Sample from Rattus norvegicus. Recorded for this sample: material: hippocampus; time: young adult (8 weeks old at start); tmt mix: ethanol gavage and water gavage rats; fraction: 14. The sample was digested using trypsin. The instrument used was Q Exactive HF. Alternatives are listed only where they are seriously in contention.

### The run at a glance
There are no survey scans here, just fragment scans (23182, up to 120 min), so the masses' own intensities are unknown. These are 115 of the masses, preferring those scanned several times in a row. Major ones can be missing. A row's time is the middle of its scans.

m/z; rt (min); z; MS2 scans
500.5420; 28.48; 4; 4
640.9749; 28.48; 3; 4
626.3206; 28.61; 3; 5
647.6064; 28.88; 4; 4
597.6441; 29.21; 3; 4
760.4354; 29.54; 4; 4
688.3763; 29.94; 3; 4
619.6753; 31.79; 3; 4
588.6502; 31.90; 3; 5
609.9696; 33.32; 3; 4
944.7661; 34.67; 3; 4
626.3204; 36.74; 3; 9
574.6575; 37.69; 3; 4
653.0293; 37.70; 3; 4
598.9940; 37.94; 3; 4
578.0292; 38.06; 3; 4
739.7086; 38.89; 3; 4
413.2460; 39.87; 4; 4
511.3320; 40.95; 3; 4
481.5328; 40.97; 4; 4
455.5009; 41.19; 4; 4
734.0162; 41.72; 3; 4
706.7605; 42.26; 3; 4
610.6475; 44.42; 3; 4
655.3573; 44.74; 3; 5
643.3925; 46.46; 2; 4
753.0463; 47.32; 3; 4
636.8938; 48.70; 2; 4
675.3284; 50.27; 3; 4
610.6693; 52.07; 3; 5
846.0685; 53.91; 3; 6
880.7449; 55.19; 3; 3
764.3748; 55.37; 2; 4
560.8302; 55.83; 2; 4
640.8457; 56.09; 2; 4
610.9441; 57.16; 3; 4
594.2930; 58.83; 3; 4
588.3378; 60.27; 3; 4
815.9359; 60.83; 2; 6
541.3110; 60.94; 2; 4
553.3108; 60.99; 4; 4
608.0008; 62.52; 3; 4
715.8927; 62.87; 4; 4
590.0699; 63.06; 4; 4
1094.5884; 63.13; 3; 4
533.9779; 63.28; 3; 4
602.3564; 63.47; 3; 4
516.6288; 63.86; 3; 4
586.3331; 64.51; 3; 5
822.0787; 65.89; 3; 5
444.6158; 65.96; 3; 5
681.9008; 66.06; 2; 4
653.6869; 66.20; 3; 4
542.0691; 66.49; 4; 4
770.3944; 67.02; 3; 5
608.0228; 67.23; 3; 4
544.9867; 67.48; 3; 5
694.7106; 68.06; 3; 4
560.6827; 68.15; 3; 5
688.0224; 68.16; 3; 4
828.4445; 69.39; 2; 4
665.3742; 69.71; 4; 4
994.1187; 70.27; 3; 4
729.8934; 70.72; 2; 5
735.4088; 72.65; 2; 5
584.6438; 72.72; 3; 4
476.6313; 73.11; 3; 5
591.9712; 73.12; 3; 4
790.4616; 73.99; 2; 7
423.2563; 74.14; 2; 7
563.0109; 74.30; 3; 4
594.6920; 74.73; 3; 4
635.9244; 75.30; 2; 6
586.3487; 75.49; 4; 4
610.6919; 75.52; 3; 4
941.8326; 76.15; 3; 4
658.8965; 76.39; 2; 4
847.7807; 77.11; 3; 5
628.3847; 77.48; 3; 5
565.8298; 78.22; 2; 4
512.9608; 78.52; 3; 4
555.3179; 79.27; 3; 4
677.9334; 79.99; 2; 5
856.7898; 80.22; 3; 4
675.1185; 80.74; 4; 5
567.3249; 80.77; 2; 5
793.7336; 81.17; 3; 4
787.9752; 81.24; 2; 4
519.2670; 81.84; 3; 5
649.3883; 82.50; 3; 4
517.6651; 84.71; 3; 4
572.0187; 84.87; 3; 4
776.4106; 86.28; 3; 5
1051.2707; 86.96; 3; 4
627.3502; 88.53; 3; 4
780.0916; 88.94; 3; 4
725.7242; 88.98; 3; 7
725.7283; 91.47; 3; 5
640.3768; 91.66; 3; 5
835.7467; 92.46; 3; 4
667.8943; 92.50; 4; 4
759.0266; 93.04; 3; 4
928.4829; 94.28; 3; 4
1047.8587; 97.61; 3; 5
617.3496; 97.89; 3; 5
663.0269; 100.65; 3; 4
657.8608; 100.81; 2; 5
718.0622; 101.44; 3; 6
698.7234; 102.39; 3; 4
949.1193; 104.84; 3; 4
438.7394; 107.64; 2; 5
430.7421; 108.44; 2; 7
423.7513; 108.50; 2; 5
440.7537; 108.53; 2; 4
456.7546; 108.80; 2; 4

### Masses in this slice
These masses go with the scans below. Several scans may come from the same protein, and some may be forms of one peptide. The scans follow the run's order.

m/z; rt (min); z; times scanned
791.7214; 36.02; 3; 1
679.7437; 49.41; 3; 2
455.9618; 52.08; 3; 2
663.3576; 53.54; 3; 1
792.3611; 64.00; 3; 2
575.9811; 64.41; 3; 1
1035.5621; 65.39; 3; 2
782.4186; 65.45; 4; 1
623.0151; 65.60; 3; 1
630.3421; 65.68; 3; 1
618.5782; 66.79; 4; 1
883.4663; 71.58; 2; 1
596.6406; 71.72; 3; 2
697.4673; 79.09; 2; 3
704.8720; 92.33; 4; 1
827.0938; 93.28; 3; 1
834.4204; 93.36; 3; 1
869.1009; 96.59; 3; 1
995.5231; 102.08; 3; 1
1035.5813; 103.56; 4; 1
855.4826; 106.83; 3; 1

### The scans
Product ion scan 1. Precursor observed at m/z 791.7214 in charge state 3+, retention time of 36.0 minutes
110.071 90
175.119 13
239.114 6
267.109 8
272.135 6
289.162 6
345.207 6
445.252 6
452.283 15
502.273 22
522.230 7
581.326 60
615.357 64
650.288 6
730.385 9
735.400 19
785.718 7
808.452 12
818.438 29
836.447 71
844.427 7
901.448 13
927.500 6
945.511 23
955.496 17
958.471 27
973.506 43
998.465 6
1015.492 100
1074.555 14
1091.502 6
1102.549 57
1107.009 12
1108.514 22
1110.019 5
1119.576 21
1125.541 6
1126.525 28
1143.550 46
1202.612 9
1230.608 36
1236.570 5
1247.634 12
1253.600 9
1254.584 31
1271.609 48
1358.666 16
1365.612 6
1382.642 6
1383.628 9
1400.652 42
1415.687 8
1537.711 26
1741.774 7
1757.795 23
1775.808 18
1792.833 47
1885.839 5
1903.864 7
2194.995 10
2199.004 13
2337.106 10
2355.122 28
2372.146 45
First choice: [TMTpro]-FEPGTHEQQGGGNDIGGVNR (very strong)
Protein: Transmembrane protein 132B (Tmem132b, A0A0G2K3D9)
Assignments:
* 175.119 = y1
* 289.162 = y2
* 445.252 = y4
* 502.273 = y5
* 615.357 = y6
* 730.385 = y7
* 844.427 = y8
* 901.448 = y9
* 958.471 = y10
* 1015.492 = y11
* 1143.550 = y12
* 1271.609 = y13
* 1400.652 = y14
* 1537.711 = y15
* 1792.833 = y18
* 452.283 = b1
* 581.326 = b2
* 735.400 = b4
* 836.447 = b5
* 973.506 = b6
* 1102.549 = b7
* 1230.608 = b8
* 1358.666 = b9
* 1415.687 = b10
* 272.135 = y2-NH3
* 998.465 = y11-NH3
* 1125.541 = y12-H2O
* 1126.525 = y12-NH3
* 1253.600 = y13-H2O
* 1254.584 = y13-NH3
* 1382.642 = y14-H2O
* 1383.628 = y14-NH3
* 1775.808 = y18-NH3
* 1903.864 = y19-H2O
* 818.438 = b5-H2O
* 955.496 = b6-H2O
* 1741.774 = b14-NH3
* 1091.502 = b19-NH3²⁺
* 808.452 = a5
* 945.511 = a6
* 1074.555 = a7
* 1202.612 = a8
* 785.718 = precursor-H2O³⁺
* 239.114 = int. TH
* 267.109 = int. HE
* 522.230 = int. PGTHE
* 650.288 = int. PGTHEQ
* 110.071 = imm. H

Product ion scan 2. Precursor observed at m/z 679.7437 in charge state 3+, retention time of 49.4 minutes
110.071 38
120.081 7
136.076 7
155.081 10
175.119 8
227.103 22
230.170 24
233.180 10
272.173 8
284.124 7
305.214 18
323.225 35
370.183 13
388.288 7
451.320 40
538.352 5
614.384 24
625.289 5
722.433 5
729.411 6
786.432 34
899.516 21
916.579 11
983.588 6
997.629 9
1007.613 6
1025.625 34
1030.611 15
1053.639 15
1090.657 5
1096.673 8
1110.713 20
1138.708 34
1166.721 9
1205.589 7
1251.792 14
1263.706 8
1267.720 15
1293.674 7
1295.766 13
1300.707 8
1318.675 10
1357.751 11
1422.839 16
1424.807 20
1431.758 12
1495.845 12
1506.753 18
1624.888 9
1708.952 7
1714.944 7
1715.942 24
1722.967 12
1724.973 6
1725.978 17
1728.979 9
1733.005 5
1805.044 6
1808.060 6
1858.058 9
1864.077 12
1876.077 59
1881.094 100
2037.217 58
First choice: [TMTpro]-K[TMTpro]NSSIIGDYK[TMTpro] (very strong)
Protein: RAB GTPase activating protein 1 (Rabgap1, D3ZX42)
Assignments:
* 451.320 = y1
* 614.384 = y2
* 729.411 = y3
* 786.432 = y4
* 899.516 = y5
* 1300.707 = y9
* 1025.625 = b4
* 1138.708 = b5
* 1251.792 = b6
* 1007.613 = b4-H2O
* 997.629 = a4
* 1110.713 = a5
* 2037.217 = precursor
* 136.076 = imm. Y
* 305.214 = whole tag

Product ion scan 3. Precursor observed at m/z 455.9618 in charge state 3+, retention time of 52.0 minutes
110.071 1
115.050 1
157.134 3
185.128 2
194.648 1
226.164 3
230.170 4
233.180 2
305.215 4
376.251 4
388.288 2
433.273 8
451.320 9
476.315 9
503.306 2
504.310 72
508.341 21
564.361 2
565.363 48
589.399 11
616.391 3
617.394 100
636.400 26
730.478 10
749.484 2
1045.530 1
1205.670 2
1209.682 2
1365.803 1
First choice: [TMTpro]-AGAIIAGGK[TMTpro] (very strong)
Protein: Succinate--CoA ligase [ADP/GDP-forming] subunit alpha, mitochondrial (Suclg1, P13086)
Assignments:
* 451.320 = y1
* 226.164 = y1²⁺
* 508.341 = y2
* 565.363 = y3
* 636.400 = y4
* 749.484 = y5
* 376.251 = b1
* 433.273 = b2
* 504.310 = b3
* 617.394 = b4
* 730.478 = b5
* 476.315 = a3
* 589.399 = a4
* 115.050 = int. GG
* 157.134 = int. AI-CO
* 185.128 = int. AI
* 305.215 = whole tag

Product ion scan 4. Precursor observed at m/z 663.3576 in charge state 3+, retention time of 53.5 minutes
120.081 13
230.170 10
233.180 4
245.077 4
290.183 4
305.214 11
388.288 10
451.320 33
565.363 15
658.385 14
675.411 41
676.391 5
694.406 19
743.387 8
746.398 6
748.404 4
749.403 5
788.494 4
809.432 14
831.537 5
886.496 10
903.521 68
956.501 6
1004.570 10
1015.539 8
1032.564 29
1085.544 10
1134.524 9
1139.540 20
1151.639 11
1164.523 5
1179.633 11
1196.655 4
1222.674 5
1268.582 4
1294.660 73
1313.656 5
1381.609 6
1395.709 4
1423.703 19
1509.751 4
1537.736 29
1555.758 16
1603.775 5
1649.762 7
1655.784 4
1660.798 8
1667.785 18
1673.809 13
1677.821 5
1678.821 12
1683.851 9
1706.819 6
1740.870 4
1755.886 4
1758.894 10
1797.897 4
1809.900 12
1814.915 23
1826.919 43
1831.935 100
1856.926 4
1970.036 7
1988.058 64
First choice: [TMTpro]-RVDIDEFDENK[TMTpro] (very strong)
Protein: Actin-related protein 2/3 complex subunit 5-like protein (Arpc5l, A1L108)
Assignments:
* 451.320 = y1
* 565.363 = y2
* 694.406 = y3
* 809.432 = y4
* 956.501 = y5
* 1085.544 = y6
* 1313.656 = y8
* 675.411 = b3
* 788.494 = b4
* 903.521 = b5
* 1032.564 = b6
* 1179.633 = b7
* 1294.660 = b8
* 1423.703 = b9
* 1537.736 = b10
* 676.391 = y3-H2O
* 1509.751 = y10-H2O
* 658.385 = b3-NH3
* 886.496 = b5-NH3
* 1015.539 = b6-NH3
* 1004.570 = a6
* 1151.639 = a7
* 1395.709 = a9
* 1988.058 = precursor
* 245.077 = int. DE
* 120.081 = imm. F
* 305.214 = whole tag

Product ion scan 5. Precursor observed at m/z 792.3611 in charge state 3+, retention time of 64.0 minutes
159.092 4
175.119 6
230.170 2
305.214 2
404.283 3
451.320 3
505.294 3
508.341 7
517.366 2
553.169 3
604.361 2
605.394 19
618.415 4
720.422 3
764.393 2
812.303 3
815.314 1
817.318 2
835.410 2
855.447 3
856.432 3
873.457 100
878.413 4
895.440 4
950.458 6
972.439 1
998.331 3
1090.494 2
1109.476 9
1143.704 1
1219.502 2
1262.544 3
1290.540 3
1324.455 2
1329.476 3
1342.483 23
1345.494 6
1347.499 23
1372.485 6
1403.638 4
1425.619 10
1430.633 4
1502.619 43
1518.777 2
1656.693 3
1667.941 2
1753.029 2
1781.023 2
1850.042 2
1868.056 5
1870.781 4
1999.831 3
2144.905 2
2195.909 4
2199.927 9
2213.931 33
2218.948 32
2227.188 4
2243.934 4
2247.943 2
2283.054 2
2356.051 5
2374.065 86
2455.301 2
First choice: [TMTpro]-AEVC[Carbamidomethyl]ADC[Carbamidomethyl]SAPDPGWASISR and a sodium ion in place of a proton (+21.982 Da), position not fixed by the fragments (strong)
Protein: ARF GTPase-activating protein GIT1 (Git1, Q9Z272)
Assignments:
* 175.119 = y1
* 873.457 = y8
* 1403.638 = y13
* 1870.781 = y17
* 1999.831 = y18
* 505.294 = b2
* 604.361 = b3
* 764.393 = b4
* 972.439 = b6
* 1219.502 = b8
* 1290.540 = b9
* 1502.619 = b11
* 1656.693 = b13
* 855.447 = y8-H2O
* 856.432 = y8-NH3
* 1262.544 = a9
* 159.092 = imm. W
* 305.214 = whole tag

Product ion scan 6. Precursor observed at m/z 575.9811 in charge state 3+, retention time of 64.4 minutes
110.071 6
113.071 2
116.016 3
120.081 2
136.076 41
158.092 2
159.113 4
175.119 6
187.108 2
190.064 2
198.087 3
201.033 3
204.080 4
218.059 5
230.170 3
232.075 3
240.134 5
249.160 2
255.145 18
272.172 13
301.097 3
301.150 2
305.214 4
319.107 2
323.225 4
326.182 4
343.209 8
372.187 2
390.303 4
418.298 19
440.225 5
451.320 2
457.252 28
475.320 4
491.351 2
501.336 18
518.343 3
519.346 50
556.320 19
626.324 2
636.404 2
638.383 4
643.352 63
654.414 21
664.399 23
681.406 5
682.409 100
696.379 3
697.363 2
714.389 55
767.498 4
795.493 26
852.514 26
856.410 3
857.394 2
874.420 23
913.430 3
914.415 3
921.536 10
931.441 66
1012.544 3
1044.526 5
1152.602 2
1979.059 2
First choice: [TMTpro]-LTYLGC[Carbamidomethyl]ASVNAPR (very strong)
Protein: RAB GTPase activating protein 1 (Rabgap1, D3ZX42)
Assignments:
* 175.119 = y1
* 272.172 = y2
* 343.209 = y3
* 457.252 = y4
* 556.320 = y5
* 643.352 = y6
* 714.389 = y7
* 874.420 = y8
* 931.441 = y9
* 1044.526 = y10
* 418.298 = b1
* 519.346 = b2
* 682.409 = b3
* 795.493 = b4
* 852.514 = b5
* 1012.544 = b6
* 158.092 = y1-NH3
* 255.145 = y2-NH3
* 326.182 = y3-NH3
* 440.225 = y4-NH3
* 626.324 = y6-NH3
* 696.379 = y7-H2O
* 697.363 = y7-NH3
* 856.410 = y8-H2O
* 857.394 = y8-NH3
* 913.430 = y9-H2O
* 914.415 = y9-NH3
* 501.336 = b2-H2O
* 664.399 = b3-H2O
* 1152.602 = b8-H2O
* 390.303 = a1
* 491.351 = a2
* 654.414 = a3
* 767.498 = a4
* 159.113 = int. SV-CO
* 187.108 = int. SV
* 190.064 = int. GC[Carbamidomethyl]-CO
* 204.080 = int. C[Carbamidomethyl]A-CO
* 218.059 = int. GC[Carbamidomethyl]
* 232.075 = int. C[Carbamidomethyl]A
* 301.097 = int. C[Carbamidomethyl]AS-H2O
* 301.150 = int. SVN
* 319.107 = int. C[Carbamidomethyl]AS
* 372.187 = int. ASVN
* 136.076 = imm. Y
* 305.214 = whole tag

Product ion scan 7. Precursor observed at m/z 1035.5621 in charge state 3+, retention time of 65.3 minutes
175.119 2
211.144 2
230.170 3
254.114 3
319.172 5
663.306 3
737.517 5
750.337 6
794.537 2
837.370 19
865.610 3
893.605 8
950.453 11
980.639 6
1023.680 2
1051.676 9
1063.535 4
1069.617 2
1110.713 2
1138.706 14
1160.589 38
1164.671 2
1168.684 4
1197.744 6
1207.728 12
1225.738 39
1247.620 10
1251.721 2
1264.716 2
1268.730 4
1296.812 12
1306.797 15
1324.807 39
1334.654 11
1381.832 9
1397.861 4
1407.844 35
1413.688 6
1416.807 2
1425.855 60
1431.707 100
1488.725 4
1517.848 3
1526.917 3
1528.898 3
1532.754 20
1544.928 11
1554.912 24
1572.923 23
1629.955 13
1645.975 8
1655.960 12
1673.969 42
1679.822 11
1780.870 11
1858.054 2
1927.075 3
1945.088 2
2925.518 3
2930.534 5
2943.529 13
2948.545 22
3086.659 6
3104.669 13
First choice: [TMTpro]-K[TMTpro]GVSASSVTFTPSSPLLSSSQEGSR (very strong)
Protein: ARF GTPase-activating protein GIT1 (Git1, Q9Z272)
Assignments:
* 175.119 = y1
* 319.172 = y3
* 663.306 = y6
* 750.337 = y7
* 837.370 = y8
* 950.453 = y9
* 1063.535 = y10
* 1160.589 = y11
* 1247.620 = y12
* 1334.654 = y13
* 1431.707 = y14
* 1532.754 = y15
* 1679.822 = y16
* 1780.870 = y17
* 737.517 = b1
* 794.537 = b2
* 893.605 = b3
* 980.639 = b4
* 1051.676 = b5
* 1138.706 = b6
* 1225.738 = b7
* 1324.807 = b8
* 1425.855 = b9
* 1572.923 = b10
* 1673.969 = b11
* 1858.054 = b13
* 1945.088 = b14
* 2930.534 = b24
* 1413.688 = y14-H2O
* 1207.728 = b7-H2O
* 1306.797 = b8-H2O
* 1407.844 = b9-H2O
* 1554.912 = b10-H2O
* 1655.960 = b11-H2O
* 1927.075 = b14-H2O
* 865.610 = a3
* 1023.680 = a5
* 1110.713 = a6
* 1197.744 = a7
* 1296.812 = a8
* 1397.861 = a9
* 1544.928 = a10
* 1645.975 = a11
* 3104.669 = precursor
* 211.144 = int. PL

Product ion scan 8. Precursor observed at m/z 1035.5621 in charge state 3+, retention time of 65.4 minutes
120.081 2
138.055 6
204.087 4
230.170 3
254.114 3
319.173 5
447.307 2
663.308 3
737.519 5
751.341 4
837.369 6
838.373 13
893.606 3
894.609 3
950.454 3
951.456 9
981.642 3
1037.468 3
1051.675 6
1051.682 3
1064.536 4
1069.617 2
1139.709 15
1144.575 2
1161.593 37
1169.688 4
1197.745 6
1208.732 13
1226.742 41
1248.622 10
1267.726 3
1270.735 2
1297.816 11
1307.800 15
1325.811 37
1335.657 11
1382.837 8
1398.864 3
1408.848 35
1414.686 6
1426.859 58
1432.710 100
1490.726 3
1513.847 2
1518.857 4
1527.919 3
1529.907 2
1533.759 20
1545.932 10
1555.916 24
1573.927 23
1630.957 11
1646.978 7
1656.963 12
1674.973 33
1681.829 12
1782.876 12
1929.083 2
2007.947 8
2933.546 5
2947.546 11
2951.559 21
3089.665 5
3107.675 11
The same precursor as scan 7 and at about the same time. The peaks in common include scan 7's b1, b3, b5, y3, y6, y8 and y9.
First choice: [TMTpro]-K[TMTpro]GVSASSVTFTPSSPLLSSSQEGSR (strong)
Protein: ARF GTPase-activating protein GIT1 (Git1, Q9Z272)
Assignments:
* 319.173 = y3
* 663.308 = y6
* 837.369 = y8
* 950.454 = y9
* 737.519 = b1
* 893.606 = b3
* 447.307 = b3²⁺
* 1051.675 = b5
* 1414.686 = y14-NH3
* 120.081 = imm. F

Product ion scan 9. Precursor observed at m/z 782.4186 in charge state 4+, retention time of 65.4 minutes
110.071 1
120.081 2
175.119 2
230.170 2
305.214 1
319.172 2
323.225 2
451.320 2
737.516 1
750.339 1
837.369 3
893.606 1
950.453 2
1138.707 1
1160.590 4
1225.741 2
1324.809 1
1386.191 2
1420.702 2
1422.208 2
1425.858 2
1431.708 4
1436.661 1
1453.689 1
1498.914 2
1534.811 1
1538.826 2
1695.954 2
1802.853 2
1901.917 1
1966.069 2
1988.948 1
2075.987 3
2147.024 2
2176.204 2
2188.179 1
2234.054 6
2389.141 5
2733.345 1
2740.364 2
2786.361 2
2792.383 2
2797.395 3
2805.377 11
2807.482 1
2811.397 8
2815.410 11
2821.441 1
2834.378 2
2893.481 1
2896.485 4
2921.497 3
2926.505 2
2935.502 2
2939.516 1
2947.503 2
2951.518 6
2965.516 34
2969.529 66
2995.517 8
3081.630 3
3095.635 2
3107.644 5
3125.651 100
First choice: unidentified

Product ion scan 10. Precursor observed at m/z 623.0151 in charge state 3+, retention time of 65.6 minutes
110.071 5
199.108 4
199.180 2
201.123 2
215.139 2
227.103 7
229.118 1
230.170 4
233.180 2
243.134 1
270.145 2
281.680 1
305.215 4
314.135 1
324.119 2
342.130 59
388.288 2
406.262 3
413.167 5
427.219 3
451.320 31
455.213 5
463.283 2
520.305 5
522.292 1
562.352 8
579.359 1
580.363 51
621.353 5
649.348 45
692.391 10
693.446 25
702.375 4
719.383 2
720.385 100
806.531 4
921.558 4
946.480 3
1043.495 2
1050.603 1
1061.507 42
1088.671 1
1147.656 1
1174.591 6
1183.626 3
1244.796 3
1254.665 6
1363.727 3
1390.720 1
First choice: [TMTpro]-TGGEAPEDLLEK[TMTpro] (very strong)
Protein: Thimet oligopeptidase (Thop1, P24155)
Assignments:
* 451.320 = y1
* 580.363 = y2
* 693.446 = y3
* 806.531 = y4
* 921.558 = y5
* 1050.603 = y6
* 1147.656 = y7
* 406.262 = b1
* 463.283 = b2
* 520.305 = b3
* 649.348 = b4
* 720.385 = b5
* 946.480 = b7
* 1061.507 = b8
* 1174.591 = b9
* 562.352 = y2-H2O
* 281.680 = y2-H2O²⁺
* 702.375 = b5-H2O
* 1043.495 = b8-H2O
* 621.353 = a4
* 692.391 = a5
* 199.108 = int. PE-CO
* 201.123 = int. DL-CO
* 215.139 = int. LE-CO
* 227.103 = int. PE
* 229.118 = int. DL
* 243.134 = int. LE
* 324.119 = int. PED-H2O
* 342.130 = int. PED
* 413.167 = int. APED
* 455.213 = int. PEDL
* 305.215 = whole tag

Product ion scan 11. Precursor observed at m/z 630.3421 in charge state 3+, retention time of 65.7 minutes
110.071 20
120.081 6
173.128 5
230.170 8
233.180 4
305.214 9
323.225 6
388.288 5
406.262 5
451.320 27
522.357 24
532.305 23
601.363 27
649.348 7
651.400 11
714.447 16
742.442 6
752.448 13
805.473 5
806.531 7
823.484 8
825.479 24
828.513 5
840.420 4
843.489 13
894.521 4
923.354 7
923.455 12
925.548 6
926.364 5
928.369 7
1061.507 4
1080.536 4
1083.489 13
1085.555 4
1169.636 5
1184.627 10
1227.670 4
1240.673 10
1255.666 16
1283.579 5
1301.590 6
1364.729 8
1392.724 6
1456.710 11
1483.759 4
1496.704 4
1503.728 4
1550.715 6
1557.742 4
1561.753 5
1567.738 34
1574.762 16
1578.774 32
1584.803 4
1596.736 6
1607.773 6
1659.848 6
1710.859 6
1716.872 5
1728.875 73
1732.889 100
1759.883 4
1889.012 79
First choice: [TMTpro]-TGGEAPEDLLEK[TMTpro] with a sodium ion in place of a proton (+21.982 Da) (unlocalised) (weak)
Protein: Thimet oligopeptidase (Thop1, P24155), if the peptide is right
Assignments:
* 451.320 = y1
* 806.531 = y4
* 1169.636 = y7
* 1240.673 = y8
* 1483.759 = y11
* 406.262 = b1
* 649.348 = b4
* 1083.489 = b8
* 1889.012 = precursor
* 305.214 = whole tag

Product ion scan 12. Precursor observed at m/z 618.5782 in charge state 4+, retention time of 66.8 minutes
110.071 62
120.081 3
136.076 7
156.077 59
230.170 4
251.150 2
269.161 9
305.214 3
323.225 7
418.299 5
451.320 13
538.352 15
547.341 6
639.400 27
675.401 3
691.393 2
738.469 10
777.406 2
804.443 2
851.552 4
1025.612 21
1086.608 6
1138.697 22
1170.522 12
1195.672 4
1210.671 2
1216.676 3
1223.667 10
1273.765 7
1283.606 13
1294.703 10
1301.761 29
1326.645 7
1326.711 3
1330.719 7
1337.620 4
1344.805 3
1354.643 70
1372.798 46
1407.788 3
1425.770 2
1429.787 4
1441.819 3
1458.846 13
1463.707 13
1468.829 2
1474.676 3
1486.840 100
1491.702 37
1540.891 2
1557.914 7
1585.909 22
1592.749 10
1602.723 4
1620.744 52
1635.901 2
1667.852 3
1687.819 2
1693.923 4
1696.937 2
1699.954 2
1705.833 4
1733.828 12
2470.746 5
First choice: [TMTpro]-LEQENDDLAHELVTSK[TMTpro] plus a sodium ion in place of a proton (+21.982 Da), site not determined (strong)
Protein: RAB GTPase activating protein 1 (Rabgap1, D3ZX42)
Assignments:
* 451.320 = y1
* 538.352 = y2
* 639.400 = y3
* 738.469 = y4
* 851.552 = y5
* 777.406 = y11²⁺
* 1667.852 = y12
* 418.299 = b1
* 547.341 = b2
* 675.401 = b3
* 804.443 = b4
* 1170.522 = b7
* 1283.606 = b8
* 1354.643 = b9
* 1491.702 = b10
* 1620.744 = b11
* 1733.828 = b12
* 1337.620 = b9-NH3
* 1474.676 = b10-NH3
* 1602.723 = b11-H2O
* 1326.645 = a9
* 1463.707 = a10
* 1592.749 = a11
* 1705.833 = a12
* 110.071 = imm. H
* 305.214 = whole tag

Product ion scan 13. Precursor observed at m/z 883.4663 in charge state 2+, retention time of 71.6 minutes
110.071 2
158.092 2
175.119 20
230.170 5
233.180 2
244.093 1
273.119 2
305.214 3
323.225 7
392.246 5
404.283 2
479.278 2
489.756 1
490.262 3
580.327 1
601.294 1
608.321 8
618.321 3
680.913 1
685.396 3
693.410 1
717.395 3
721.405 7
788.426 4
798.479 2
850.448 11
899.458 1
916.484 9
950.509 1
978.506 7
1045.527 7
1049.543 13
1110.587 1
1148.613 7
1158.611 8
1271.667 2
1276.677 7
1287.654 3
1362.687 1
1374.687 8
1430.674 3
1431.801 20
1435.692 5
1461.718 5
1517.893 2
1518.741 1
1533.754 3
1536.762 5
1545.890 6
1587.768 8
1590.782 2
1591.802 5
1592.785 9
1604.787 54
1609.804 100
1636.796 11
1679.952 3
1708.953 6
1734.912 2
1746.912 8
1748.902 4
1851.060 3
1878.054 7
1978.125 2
First choice: [TMTpro]-SSEIEQAVQSLDR (very strong)
Protein: Actin-related protein 2/3 complex subunit 5-like protein (Arpc5l, A1L108)
Assignments:
* 175.119 = y1
* 490.262 = y4
* 618.321 = y5
* 717.395 = y6
* 788.426 = y7
* 916.484 = y8
* 1045.527 = y9
* 1158.611 = y10
* 1287.654 = y11
* 1374.687 = y12
* 392.246 = b1
* 479.278 = b2
* 608.321 = b3
* 721.405 = b4
* 850.448 = b5
* 978.506 = b6
* 1049.543 = b7
* 1148.613 = b8
* 1276.677 = b9
* 1591.802 = b12
* 158.092 = y1-NH3
* 273.119 = y2-NH3
* 601.294 = y5-NH3
* 899.458 = y8-NH3
* 580.327 = a3
* 693.410 = a4
* 950.509 = a6
* 305.214 = whole tag

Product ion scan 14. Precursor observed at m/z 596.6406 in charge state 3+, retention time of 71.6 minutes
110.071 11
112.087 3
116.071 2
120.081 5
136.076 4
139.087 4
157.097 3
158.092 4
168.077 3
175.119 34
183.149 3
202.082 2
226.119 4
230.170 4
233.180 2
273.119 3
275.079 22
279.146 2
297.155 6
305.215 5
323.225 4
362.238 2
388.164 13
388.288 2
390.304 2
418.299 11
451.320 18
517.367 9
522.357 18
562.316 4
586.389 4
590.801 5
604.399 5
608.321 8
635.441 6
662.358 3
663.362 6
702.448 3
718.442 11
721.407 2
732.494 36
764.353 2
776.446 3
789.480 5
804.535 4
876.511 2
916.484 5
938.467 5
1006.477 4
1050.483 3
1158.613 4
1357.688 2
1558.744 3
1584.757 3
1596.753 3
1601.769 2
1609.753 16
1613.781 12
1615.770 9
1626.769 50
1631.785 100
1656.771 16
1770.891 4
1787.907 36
First choice: unidentified

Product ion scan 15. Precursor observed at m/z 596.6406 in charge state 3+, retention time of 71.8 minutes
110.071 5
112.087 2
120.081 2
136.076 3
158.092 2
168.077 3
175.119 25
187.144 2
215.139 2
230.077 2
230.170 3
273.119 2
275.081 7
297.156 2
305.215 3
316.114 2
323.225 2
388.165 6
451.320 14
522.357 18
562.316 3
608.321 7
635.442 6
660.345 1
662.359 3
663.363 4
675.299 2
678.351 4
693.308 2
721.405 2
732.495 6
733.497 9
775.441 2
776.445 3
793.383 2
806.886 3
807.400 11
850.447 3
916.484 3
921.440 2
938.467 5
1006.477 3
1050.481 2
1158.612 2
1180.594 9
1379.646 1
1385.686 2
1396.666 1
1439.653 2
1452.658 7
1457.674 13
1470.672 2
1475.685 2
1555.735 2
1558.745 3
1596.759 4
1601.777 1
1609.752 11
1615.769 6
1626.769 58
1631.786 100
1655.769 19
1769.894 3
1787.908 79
First choice: [TMTpro]-SSEIEQAVQSLDR and a sodium ion in place of a proton (+21.982 Da), position not fixed by the fragments (weak)
Protein: Actin-related protein 2/3 complex subunit 5-like protein (Arpc5l, A1L108), if the peptide is right
Assignments:
* 175.119 = y1
* 916.484 = y8
* 1180.594 = y10
* 1396.666 = y12
* 608.321 = b3
* 721.405 = b4
* 1385.686 = b10
* 158.092 = y1-NH3
* 273.119 = y2-NH3
* 1050.481 = y9-NH3
* 1379.646 = y12-NH3
* 1596.759 = b12-NH3
* 1787.908 = precursor
* 112.087 = imm. R-NH3
* 305.215 = whole tag

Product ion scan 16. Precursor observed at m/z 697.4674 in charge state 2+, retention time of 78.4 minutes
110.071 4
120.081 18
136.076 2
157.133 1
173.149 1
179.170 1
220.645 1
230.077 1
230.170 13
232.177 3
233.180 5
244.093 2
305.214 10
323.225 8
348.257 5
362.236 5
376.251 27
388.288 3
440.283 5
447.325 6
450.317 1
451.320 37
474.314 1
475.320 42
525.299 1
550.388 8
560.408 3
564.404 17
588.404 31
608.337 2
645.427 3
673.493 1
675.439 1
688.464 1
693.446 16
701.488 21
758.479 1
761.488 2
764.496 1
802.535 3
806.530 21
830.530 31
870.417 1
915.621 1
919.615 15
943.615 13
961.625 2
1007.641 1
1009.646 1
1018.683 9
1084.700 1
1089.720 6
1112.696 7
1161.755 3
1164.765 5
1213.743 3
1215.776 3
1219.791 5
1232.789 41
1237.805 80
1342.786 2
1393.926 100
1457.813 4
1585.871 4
First choice: [TMTpro]-AVILELK[TMTpro] (very strong)
Protein: Thimet oligopeptidase (Thop1, P24155)
Assignments:
* 451.320 = y1
* 564.404 = y2
* 693.446 = y3
* 806.530 = y4
* 919.615 = y5
* 1018.683 = y6
* 376.251 = b1
* 475.320 = b2
* 588.404 = b3
* 701.488 = b4
* 830.530 = b5
* 943.615 = b6
* 675.439 = y3-H2O
* 348.257 = a1
* 447.325 = a2
* 560.408 = a3
* 673.493 = a4
* 802.535 = a5
* 915.621 = a6
* 688.464 = precursor-H2O²⁺
* 1393.926 = precursor
* 305.214 = whole tag

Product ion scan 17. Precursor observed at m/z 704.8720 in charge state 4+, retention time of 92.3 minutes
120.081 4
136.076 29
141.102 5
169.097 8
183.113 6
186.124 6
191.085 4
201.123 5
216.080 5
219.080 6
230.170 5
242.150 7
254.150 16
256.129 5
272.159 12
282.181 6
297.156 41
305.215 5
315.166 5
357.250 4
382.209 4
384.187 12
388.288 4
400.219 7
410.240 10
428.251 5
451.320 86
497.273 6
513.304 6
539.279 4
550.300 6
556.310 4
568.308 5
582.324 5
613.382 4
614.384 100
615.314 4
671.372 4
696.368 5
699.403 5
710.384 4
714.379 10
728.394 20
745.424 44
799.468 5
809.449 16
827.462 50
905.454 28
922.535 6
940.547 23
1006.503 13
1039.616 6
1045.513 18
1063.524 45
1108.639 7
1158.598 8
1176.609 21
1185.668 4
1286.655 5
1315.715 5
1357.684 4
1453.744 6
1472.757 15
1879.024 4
First choice: ISALQSAGVIVSMSPAQLGTC[Carbamidomethyl]MYK[TMTpro] (very strong)
Protein: Succinate--CoA ligase [ADP/GDP-forming] subunit alpha, mitochondrial (Suclg1, P13086)
Assignments:
* 451.320 = y1
* 614.384 = y2
* 745.424 = y3
* 905.454 = y4
* 1006.503 = y5
* 1063.524 = y6
* 1176.609 = y7
* 1472.757 = y10
* 201.123 = b2
* 272.159 = b3
* 513.304 = b5
* 671.372 = b7
* 728.394 = b8
* 827.462 = b9
* 940.547 = b10
* 1039.616 = b11
* 1045.513 = y6-H2O
* 1158.598 = y7-H2O
* 1286.655 = y8-H2O
* 1357.684 = y9-H2O
* 183.113 = b2-H2O
* 254.150 = b3-H2O
* 582.324 = b6-H2O
* 710.384 = b8-H2O
* 809.449 = b9-H2O
* 922.535 = b10-H2O
* 1108.639 = b12-H2O
* 799.468 = a9
* 141.102 = int. PA-CO
* 169.097 = int. PA
* 191.085 = int. SM-CO
* 219.080 = int. SM
* 242.150 = int. LQ
* 256.129 = int. SPA
* 297.156 = int. PAQ
* 315.166 = int. SAGV
* 384.187 = int. SPAQ
* 400.219 = int. SALQ
* 410.240 = int. PAQL
* 568.308 = int. PAQLGT
* 136.076 = imm. Y
* 305.215 = whole tag

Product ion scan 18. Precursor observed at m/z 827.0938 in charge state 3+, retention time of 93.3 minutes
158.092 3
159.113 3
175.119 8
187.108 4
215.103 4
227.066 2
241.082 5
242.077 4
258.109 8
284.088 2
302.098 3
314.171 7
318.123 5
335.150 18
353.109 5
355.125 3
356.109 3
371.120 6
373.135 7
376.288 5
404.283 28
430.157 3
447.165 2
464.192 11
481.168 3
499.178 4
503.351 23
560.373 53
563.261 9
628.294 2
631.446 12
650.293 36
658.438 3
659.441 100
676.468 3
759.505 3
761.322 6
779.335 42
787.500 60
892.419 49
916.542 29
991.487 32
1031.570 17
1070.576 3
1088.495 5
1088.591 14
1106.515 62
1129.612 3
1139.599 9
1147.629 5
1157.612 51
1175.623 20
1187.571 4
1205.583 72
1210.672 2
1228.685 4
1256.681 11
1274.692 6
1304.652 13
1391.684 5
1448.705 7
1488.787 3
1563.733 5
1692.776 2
First choice: [TMTpro]-VVGVQEDGSVVDVLESVEC[Carbamidomethyl]R (very strong)
Protein: Transmembrane protein 132B (Tmem132b, A0A0G2K3D9)
Assignments:
* 175.119 = y1
* 335.150 = y2
* 464.192 = y3
* 563.261 = y4
* 650.293 = y5
* 779.335 = y6
* 892.419 = y7
* 991.487 = y8
* 1106.515 = y9
* 1205.583 = y10
* 1304.652 = y11
* 1391.684 = y12
* 1448.705 = y13
* 1563.733 = y14
* 1692.776 = y15
* 404.283 = b1
* 503.351 = b2
* 560.373 = b3
* 659.441 = b4
* 787.500 = b5
* 916.542 = b6
* 1031.570 = b7
* 1088.591 = b8
* 1175.623 = b9
* 1274.692 = b10
* 1488.787 = b12
* 158.092 = y1-NH3
* 318.123 = y2-NH3
* 447.165 = y3-NH3
* 761.322 = y6-H2O
* 1088.495 = y9-H2O
* 1187.571 = y10-H2O
* 1070.576 = b8-H2O
* 1157.612 = b9-H2O
* 1256.681 = b10-H2O
* 376.288 = a1
* 631.446 = a4
* 759.505 = a5
* 1147.629 = a9
* 159.113 = int. SV-CO
* 187.108 = int. SV
* 215.103 = int. VD
* 258.109 = int. QE
* 284.088 = int. EDG-H2O
* 302.098 = int. EDG
* 314.171 = int. VVD
* 355.125 = int. QED-H2O
* 373.135 = int. QED
* 430.157 = int. QEDG

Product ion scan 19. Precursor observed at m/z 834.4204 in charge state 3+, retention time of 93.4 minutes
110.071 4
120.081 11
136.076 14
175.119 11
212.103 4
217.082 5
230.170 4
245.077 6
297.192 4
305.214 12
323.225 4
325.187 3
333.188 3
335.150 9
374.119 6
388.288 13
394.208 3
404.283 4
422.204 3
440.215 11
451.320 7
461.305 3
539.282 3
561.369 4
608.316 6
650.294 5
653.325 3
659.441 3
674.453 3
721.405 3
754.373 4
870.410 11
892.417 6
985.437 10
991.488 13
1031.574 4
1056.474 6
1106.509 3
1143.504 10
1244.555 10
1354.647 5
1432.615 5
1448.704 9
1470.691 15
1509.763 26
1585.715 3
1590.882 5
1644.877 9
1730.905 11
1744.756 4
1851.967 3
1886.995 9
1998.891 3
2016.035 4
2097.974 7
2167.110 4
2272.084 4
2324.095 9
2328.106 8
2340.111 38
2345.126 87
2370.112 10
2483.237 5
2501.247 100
First choice: [TMTpro]-VVGVQEDGSVVDVLESVEC[Carbamidomethyl]R with a sodium ion in place of a proton (+21.982 Da) (unlocalised) (weak)
Protein: Transmembrane protein 132B (Tmem132b, A0A0G2K3D9), if the peptide is right
Assignments:
* 175.119 = y1
* 335.150 = y2
* 650.294 = y5
* 892.417 = y7
* 991.488 = y8
* 1106.509 = y9
* 1448.704 = y13
* 1585.715 = y14
* 1998.891 = y18
* 2097.974 = y19
* 404.283 = b1
* 659.441 = b4
* 1851.967 = b15
* 2167.110 = b18
* 2501.247 = precursor
* 305.214 = whole tag

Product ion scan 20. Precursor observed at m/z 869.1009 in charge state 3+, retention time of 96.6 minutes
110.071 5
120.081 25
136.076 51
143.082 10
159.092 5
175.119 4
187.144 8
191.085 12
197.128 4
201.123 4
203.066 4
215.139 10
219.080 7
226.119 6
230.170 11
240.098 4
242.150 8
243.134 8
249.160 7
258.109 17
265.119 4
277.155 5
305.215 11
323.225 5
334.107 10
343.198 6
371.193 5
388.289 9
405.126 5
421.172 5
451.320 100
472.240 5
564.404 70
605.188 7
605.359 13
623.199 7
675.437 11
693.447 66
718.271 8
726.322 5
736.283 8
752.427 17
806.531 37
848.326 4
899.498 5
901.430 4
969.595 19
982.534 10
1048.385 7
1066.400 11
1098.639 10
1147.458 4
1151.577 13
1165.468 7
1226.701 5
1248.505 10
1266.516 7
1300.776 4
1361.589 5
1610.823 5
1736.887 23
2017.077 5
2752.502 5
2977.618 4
First choice: SMDSSDLSDGAVTLQEYLELK[TMTpro] (very strong)
Protein: ARF GTPase-activating protein GIT1 (Git1, Q9Z272)
Assignments:
* 451.320 = y1
* 564.404 = y2
* 693.447 = y3
* 806.531 = y4
* 969.595 = y5
* 1098.639 = y6
* 1226.701 = y7
* 219.080 = b2
* 334.107 = b3
* 623.199 = b6
* 736.283 = b7
* 1066.400 = b11
* 1165.468 = b12
* 1266.516 = b13
* 675.437 = y3-H2O
* 605.188 = b6-H2O
* 718.271 = b7-H2O
* 1048.385 = b11-H2O
* 1147.458 = b12-H2O
* 1248.505 = b13-H2O
* 1361.589 = b14-H2O
* 191.085 = a2
* 187.144 = int. TL-CO
* 197.128 = int. TL-H2O
* 201.123 = int. LS
* 203.066 = int. DS
* 215.139 = int. TL
* 240.098 = int. QE-H2O
* 242.150 = int. LQ
* 243.134 = int. LE
* 249.160 = int. YL-CO
* 258.109 = int. QE
* 277.155 = int. YL
* 343.198 = int. TLQ
* 371.193 = int. LQE
* 405.126 = int. DSSD
* 421.172 = int. QEY
* 472.240 = int. TLQE
* 136.076 = imm. Y
* 305.215 = whole tag

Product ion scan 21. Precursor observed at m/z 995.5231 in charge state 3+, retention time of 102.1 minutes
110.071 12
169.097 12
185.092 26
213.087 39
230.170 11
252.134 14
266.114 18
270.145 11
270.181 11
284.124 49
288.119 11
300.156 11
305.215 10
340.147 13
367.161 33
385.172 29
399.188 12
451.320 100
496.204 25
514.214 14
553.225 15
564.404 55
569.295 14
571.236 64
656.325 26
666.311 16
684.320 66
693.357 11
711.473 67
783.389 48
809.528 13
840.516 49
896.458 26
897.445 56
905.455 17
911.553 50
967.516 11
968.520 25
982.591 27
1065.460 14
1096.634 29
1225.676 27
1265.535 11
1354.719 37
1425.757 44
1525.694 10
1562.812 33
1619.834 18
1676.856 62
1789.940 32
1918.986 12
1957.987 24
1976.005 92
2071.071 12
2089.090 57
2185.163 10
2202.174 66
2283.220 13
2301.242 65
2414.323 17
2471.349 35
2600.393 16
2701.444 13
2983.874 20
First choice: DPATEGIVLIGEIGGHAEENAAEFLK[TMTpro] (very strong)
Protein: Succinate--CoA ligase [ADP/GDP-forming] subunit alpha, mitochondrial (Suclg1, P13086)
Assignments:
* 451.320 = y1
* 564.404 = y2
* 711.473 = y3
* 840.516 = y4
* 911.553 = y5
* 982.591 = y6
* 1096.634 = y7
* 1225.676 = y8
* 1354.719 = y9
* 1425.757 = y10
* 1562.812 = y11
* 1619.834 = y12
* 1676.856 = y13
* 1789.940 = y14
* 1918.986 = y15
* 1976.005 = y16
* 2089.090 = y17
* 2202.174 = y18
* 2301.242 = y19
* 2414.323 = y20
* 2471.349 = y21
* 2600.393 = y22
* 2701.444 = y23
* 213.087 = b2
* 284.124 = b3
* 385.172 = b4
* 514.214 = b5
* 571.236 = b6
* 684.320 = b7
* 783.389 = b8
* 1957.987 = y16-H2O
* 2071.071 = y17-H2O
* 2185.163 = y18-NH3
* 2283.220 = y19-H2O
* 266.114 = b3-H2O
* 367.161 = b4-H2O
* 496.204 = b5-H2O
* 553.225 = b6-H2O
* 666.311 = b7-H2O
* 185.092 = a2
* 656.325 = a7
* 169.097 = int. PA
* 252.134 = int. PAT-H2O
* 270.145 = int. PAT
* 270.181 = int. GIV
* 288.119 = int. TEG
* 300.156 = int. EGI
* 399.188 = int. PATE
* 569.295 = int. PATEGI
* 110.071 = imm. H
* 305.215 = whole tag

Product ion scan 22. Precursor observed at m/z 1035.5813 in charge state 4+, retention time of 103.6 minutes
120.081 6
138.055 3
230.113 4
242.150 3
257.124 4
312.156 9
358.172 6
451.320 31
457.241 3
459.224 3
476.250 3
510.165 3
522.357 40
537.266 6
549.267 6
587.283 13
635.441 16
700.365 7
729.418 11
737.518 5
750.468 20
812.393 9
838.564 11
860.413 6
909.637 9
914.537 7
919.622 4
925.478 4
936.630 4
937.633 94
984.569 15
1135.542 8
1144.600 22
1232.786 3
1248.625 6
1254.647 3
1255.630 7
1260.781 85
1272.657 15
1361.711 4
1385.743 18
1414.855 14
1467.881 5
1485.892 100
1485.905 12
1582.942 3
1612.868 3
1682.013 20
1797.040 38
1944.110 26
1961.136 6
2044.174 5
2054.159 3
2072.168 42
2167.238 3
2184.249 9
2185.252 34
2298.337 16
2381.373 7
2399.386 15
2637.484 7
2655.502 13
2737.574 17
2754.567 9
First choice: [TMTpro]-K[TMTpro]TVPPEPGAPVDFQLLTQQVIQC[Carbamidomethyl]AYDIAK[TMTpro] (very strong)
Protein: ARF GTPase-activating protein GIT1 (Git1, Q9Z272)
Assignments:
* 451.320 = y1
* 522.357 = y2
* 635.441 = y3
* 750.468 = y4
* 984.569 = y6
* 1144.600 = y7
* 1272.657 = y8
* 1385.743 = y9
* 1612.868 = y11
* 737.518 = b1
* 838.564 = b2
* 937.633 = b3
* 1260.781 = b6
* 1414.855 = b8
* 1485.892 = b9
* 1582.942 = b10
* 1682.013 = b11
* 1797.040 = b12
* 1944.110 = b13
* 2072.168 = b14
* 2185.252 = b15
* 2298.337 = b16
* 2399.386 = b17
* 2655.502 = b19
* 2754.567 = b20
* 1254.647 = y8-H2O
* 1255.630 = y8-NH3
* 919.622 = b3-H2O
* 1467.881 = b9-H2O
* 2054.159 = b14-H2O
* 2167.238 = b15-H2O
* 2381.373 = b17-H2O
* 2637.484 = b19-H2O
* 909.637 = a3
* 1232.786 = a6
* 2044.174 = a14
* 230.113 = int. TQ
* 242.150 = int. QL
* 257.124 = int. QQ
* 312.156 = int. PVD
* 358.172 = int. TQQ
* 457.241 = int. TQQV
* 459.224 = int. PVDF
* 510.165 = int. C[Carbamidomethyl]AYD
* 537.266 = int. PGAPVD
* 549.267 = int. PPEPGA
* 587.283 = int. PVDFQ
* 700.365 = int. PVDFQL
* 120.081 = imm. F

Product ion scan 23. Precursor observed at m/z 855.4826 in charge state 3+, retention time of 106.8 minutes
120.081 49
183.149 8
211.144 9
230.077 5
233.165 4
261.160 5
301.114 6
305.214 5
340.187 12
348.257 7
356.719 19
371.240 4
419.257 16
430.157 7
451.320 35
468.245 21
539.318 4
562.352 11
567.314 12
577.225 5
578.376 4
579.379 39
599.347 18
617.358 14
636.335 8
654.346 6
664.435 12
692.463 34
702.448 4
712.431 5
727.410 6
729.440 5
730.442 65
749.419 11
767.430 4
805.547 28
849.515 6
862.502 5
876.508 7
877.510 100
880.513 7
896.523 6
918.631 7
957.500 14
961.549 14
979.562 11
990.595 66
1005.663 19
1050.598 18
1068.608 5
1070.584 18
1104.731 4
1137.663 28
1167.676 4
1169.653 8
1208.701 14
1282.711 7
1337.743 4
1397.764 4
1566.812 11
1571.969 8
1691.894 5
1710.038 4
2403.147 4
First choice: [TMTpro]-VLFMTTAVDLVITEVQEPVR (very strong)
Protein: RAB GTPase activating protein 1 (Rabgap1, D3ZX42)
Assignments:
* 371.240 = y3
* 727.410 = y6
* 957.500 = y8
* 1070.584 = y9
* 1169.653 = y10
* 1397.764 = y12
* 664.435 = b3
* 896.523 = b5
* 1068.608 = b7
* 1167.676 = b8
* 1282.711 = b9
* 979.562 = b6-H2O
* 1050.598 = b7-H2O
* 120.081 = imm. F
* 305.214 = whole tag

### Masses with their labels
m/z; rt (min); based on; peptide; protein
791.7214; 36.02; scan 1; [TMTpro]-FEPGTHEQQGGGNDIGGVNR; Tmem132b
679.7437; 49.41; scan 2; [TMTpro]-K[TMTpro]NSSIIGDYK[TMTpro]; Rabgap1
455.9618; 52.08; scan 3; [TMTpro]-AGAIIAGGK[TMTpro]; Suclg1
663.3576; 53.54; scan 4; [TMTpro]-RVDIDEFDENK[TMTpro]; Arpc5l
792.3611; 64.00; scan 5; [TMTpro]-AEVC[Carbamidomethyl]ADC[Carbamidomethyl]SAPDPGWASISR, carrying a sodium ion in place of a proton (+21.982 Da) at an undetermined site; Git1
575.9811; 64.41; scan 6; [TMTpro]-LTYLGC[Carbamidomethyl]ASVNAPR; Rabgap1
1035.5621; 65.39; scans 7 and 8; [TMTpro]-K[TMTpro]GVSASSVTFTPSSPLLSSSQEGSR; Git1
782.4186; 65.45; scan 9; unassigned; -
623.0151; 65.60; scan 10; [TMTpro]-TGGEAPEDLLEK[TMTpro]; Thop1
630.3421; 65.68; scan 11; [TMTpro]-TGGEAPEDLLEK[TMTpro], carrying a sodium ion in place of a proton (+21.982 Da) at an undetermined site (only a guess); Thop1, if the peptide is right
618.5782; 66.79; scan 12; [TMTpro]-LEQENDDLAHELVTSK[TMTpro] + a sodium ion in place of a proton (+21.982 Da) (site open); Rabgap1
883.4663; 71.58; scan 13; [TMTpro]-SSEIEQAVQSLDR; Arpc5l
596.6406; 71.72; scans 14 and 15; [TMTpro]-SSEIEQAVQSLDR with a sodium ion in place of a proton (+21.982 Da) (unlocalised) (only a guess); Arpc5l, if the peptide is right
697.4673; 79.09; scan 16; [TMTpro]-AVILELK[TMTpro]; Thop1
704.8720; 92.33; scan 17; ISALQSAGVIVSMSPAQLGTC[Carbamidomethyl]MYK[TMTpro]; Suclg1
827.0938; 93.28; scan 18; [TMTpro]-VVGVQEDGSVVDVLESVEC[Carbamidomethyl]R; Tmem132b
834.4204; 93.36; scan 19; [TMTpro]-VVGVQEDGSVVDVLESVEC[Carbamidomethyl]R and a sodium ion in place of a proton (+21.982 Da), position not fixed by the fragments (only a guess); Tmem132b, if the peptide is right
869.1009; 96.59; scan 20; SMDSSDLSDGAVTLQEYLELK[TMTpro]; Git1
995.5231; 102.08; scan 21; DPATEGIVLIGEIGGHAEENAAEFLK[TMTpro]; Suclg1
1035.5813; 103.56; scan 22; [TMTpro]-K[TMTpro]TVPPEPGAPVDFQLLTQQVIQC[Carbamidomethyl]AYDIAK[TMTpro]; Git1
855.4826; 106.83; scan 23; [TMTpro]-VLFMTTAVDLVITEVQEPVR; Rabgap1

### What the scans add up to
- Scans 1 and 18: 2 peptides of Transmembrane protein 132B (Tmem132b, A0A0G2K3D9). These scans cover residues 450-469 and 792-811 of its 1078 residues. Scan 19 may belong here too.
- Scans 2, 6, 12 and 23: 4 peptides of RAB GTPase activating protein 1 (Rabgap1, D3ZX42). These scans cover residues 146-158, 400-419, 848-863 and 925-934 of its 1065 residues.
- Scans 3, 17 and 21: 3 peptides of Succinate--CoA ligase [ADP/GDP-forming] subunit alpha, mitochondrial (Suclg1, P13086). These scans cover residues 246-271, 300-308 and 315-338 of its 346 residues.
- Scans 4 and 13: 2 peptides of Actin-related protein 2/3 complex subunit 5-like protein (Arpc5l, A1L108). These scans cover residues 12-22 and 90-102 of its 153 residues. Scan 15 may belong here too.
- Scans 5, 7, 8, 20 and 22: 4 peptides of ARF GTPase-activating protein GIT1 (Git1, Q9Z272). These scans cover residues 8-26, 419-439, 567-591 and 727-755 of its 770 residues.
- Scans 10 and 16: 2 peptides of Thimet oligopeptidase (Thop1, P24155). These scans cover residues 311-317 and 527-538 of its 687 residues. Scan 11 may belong here too.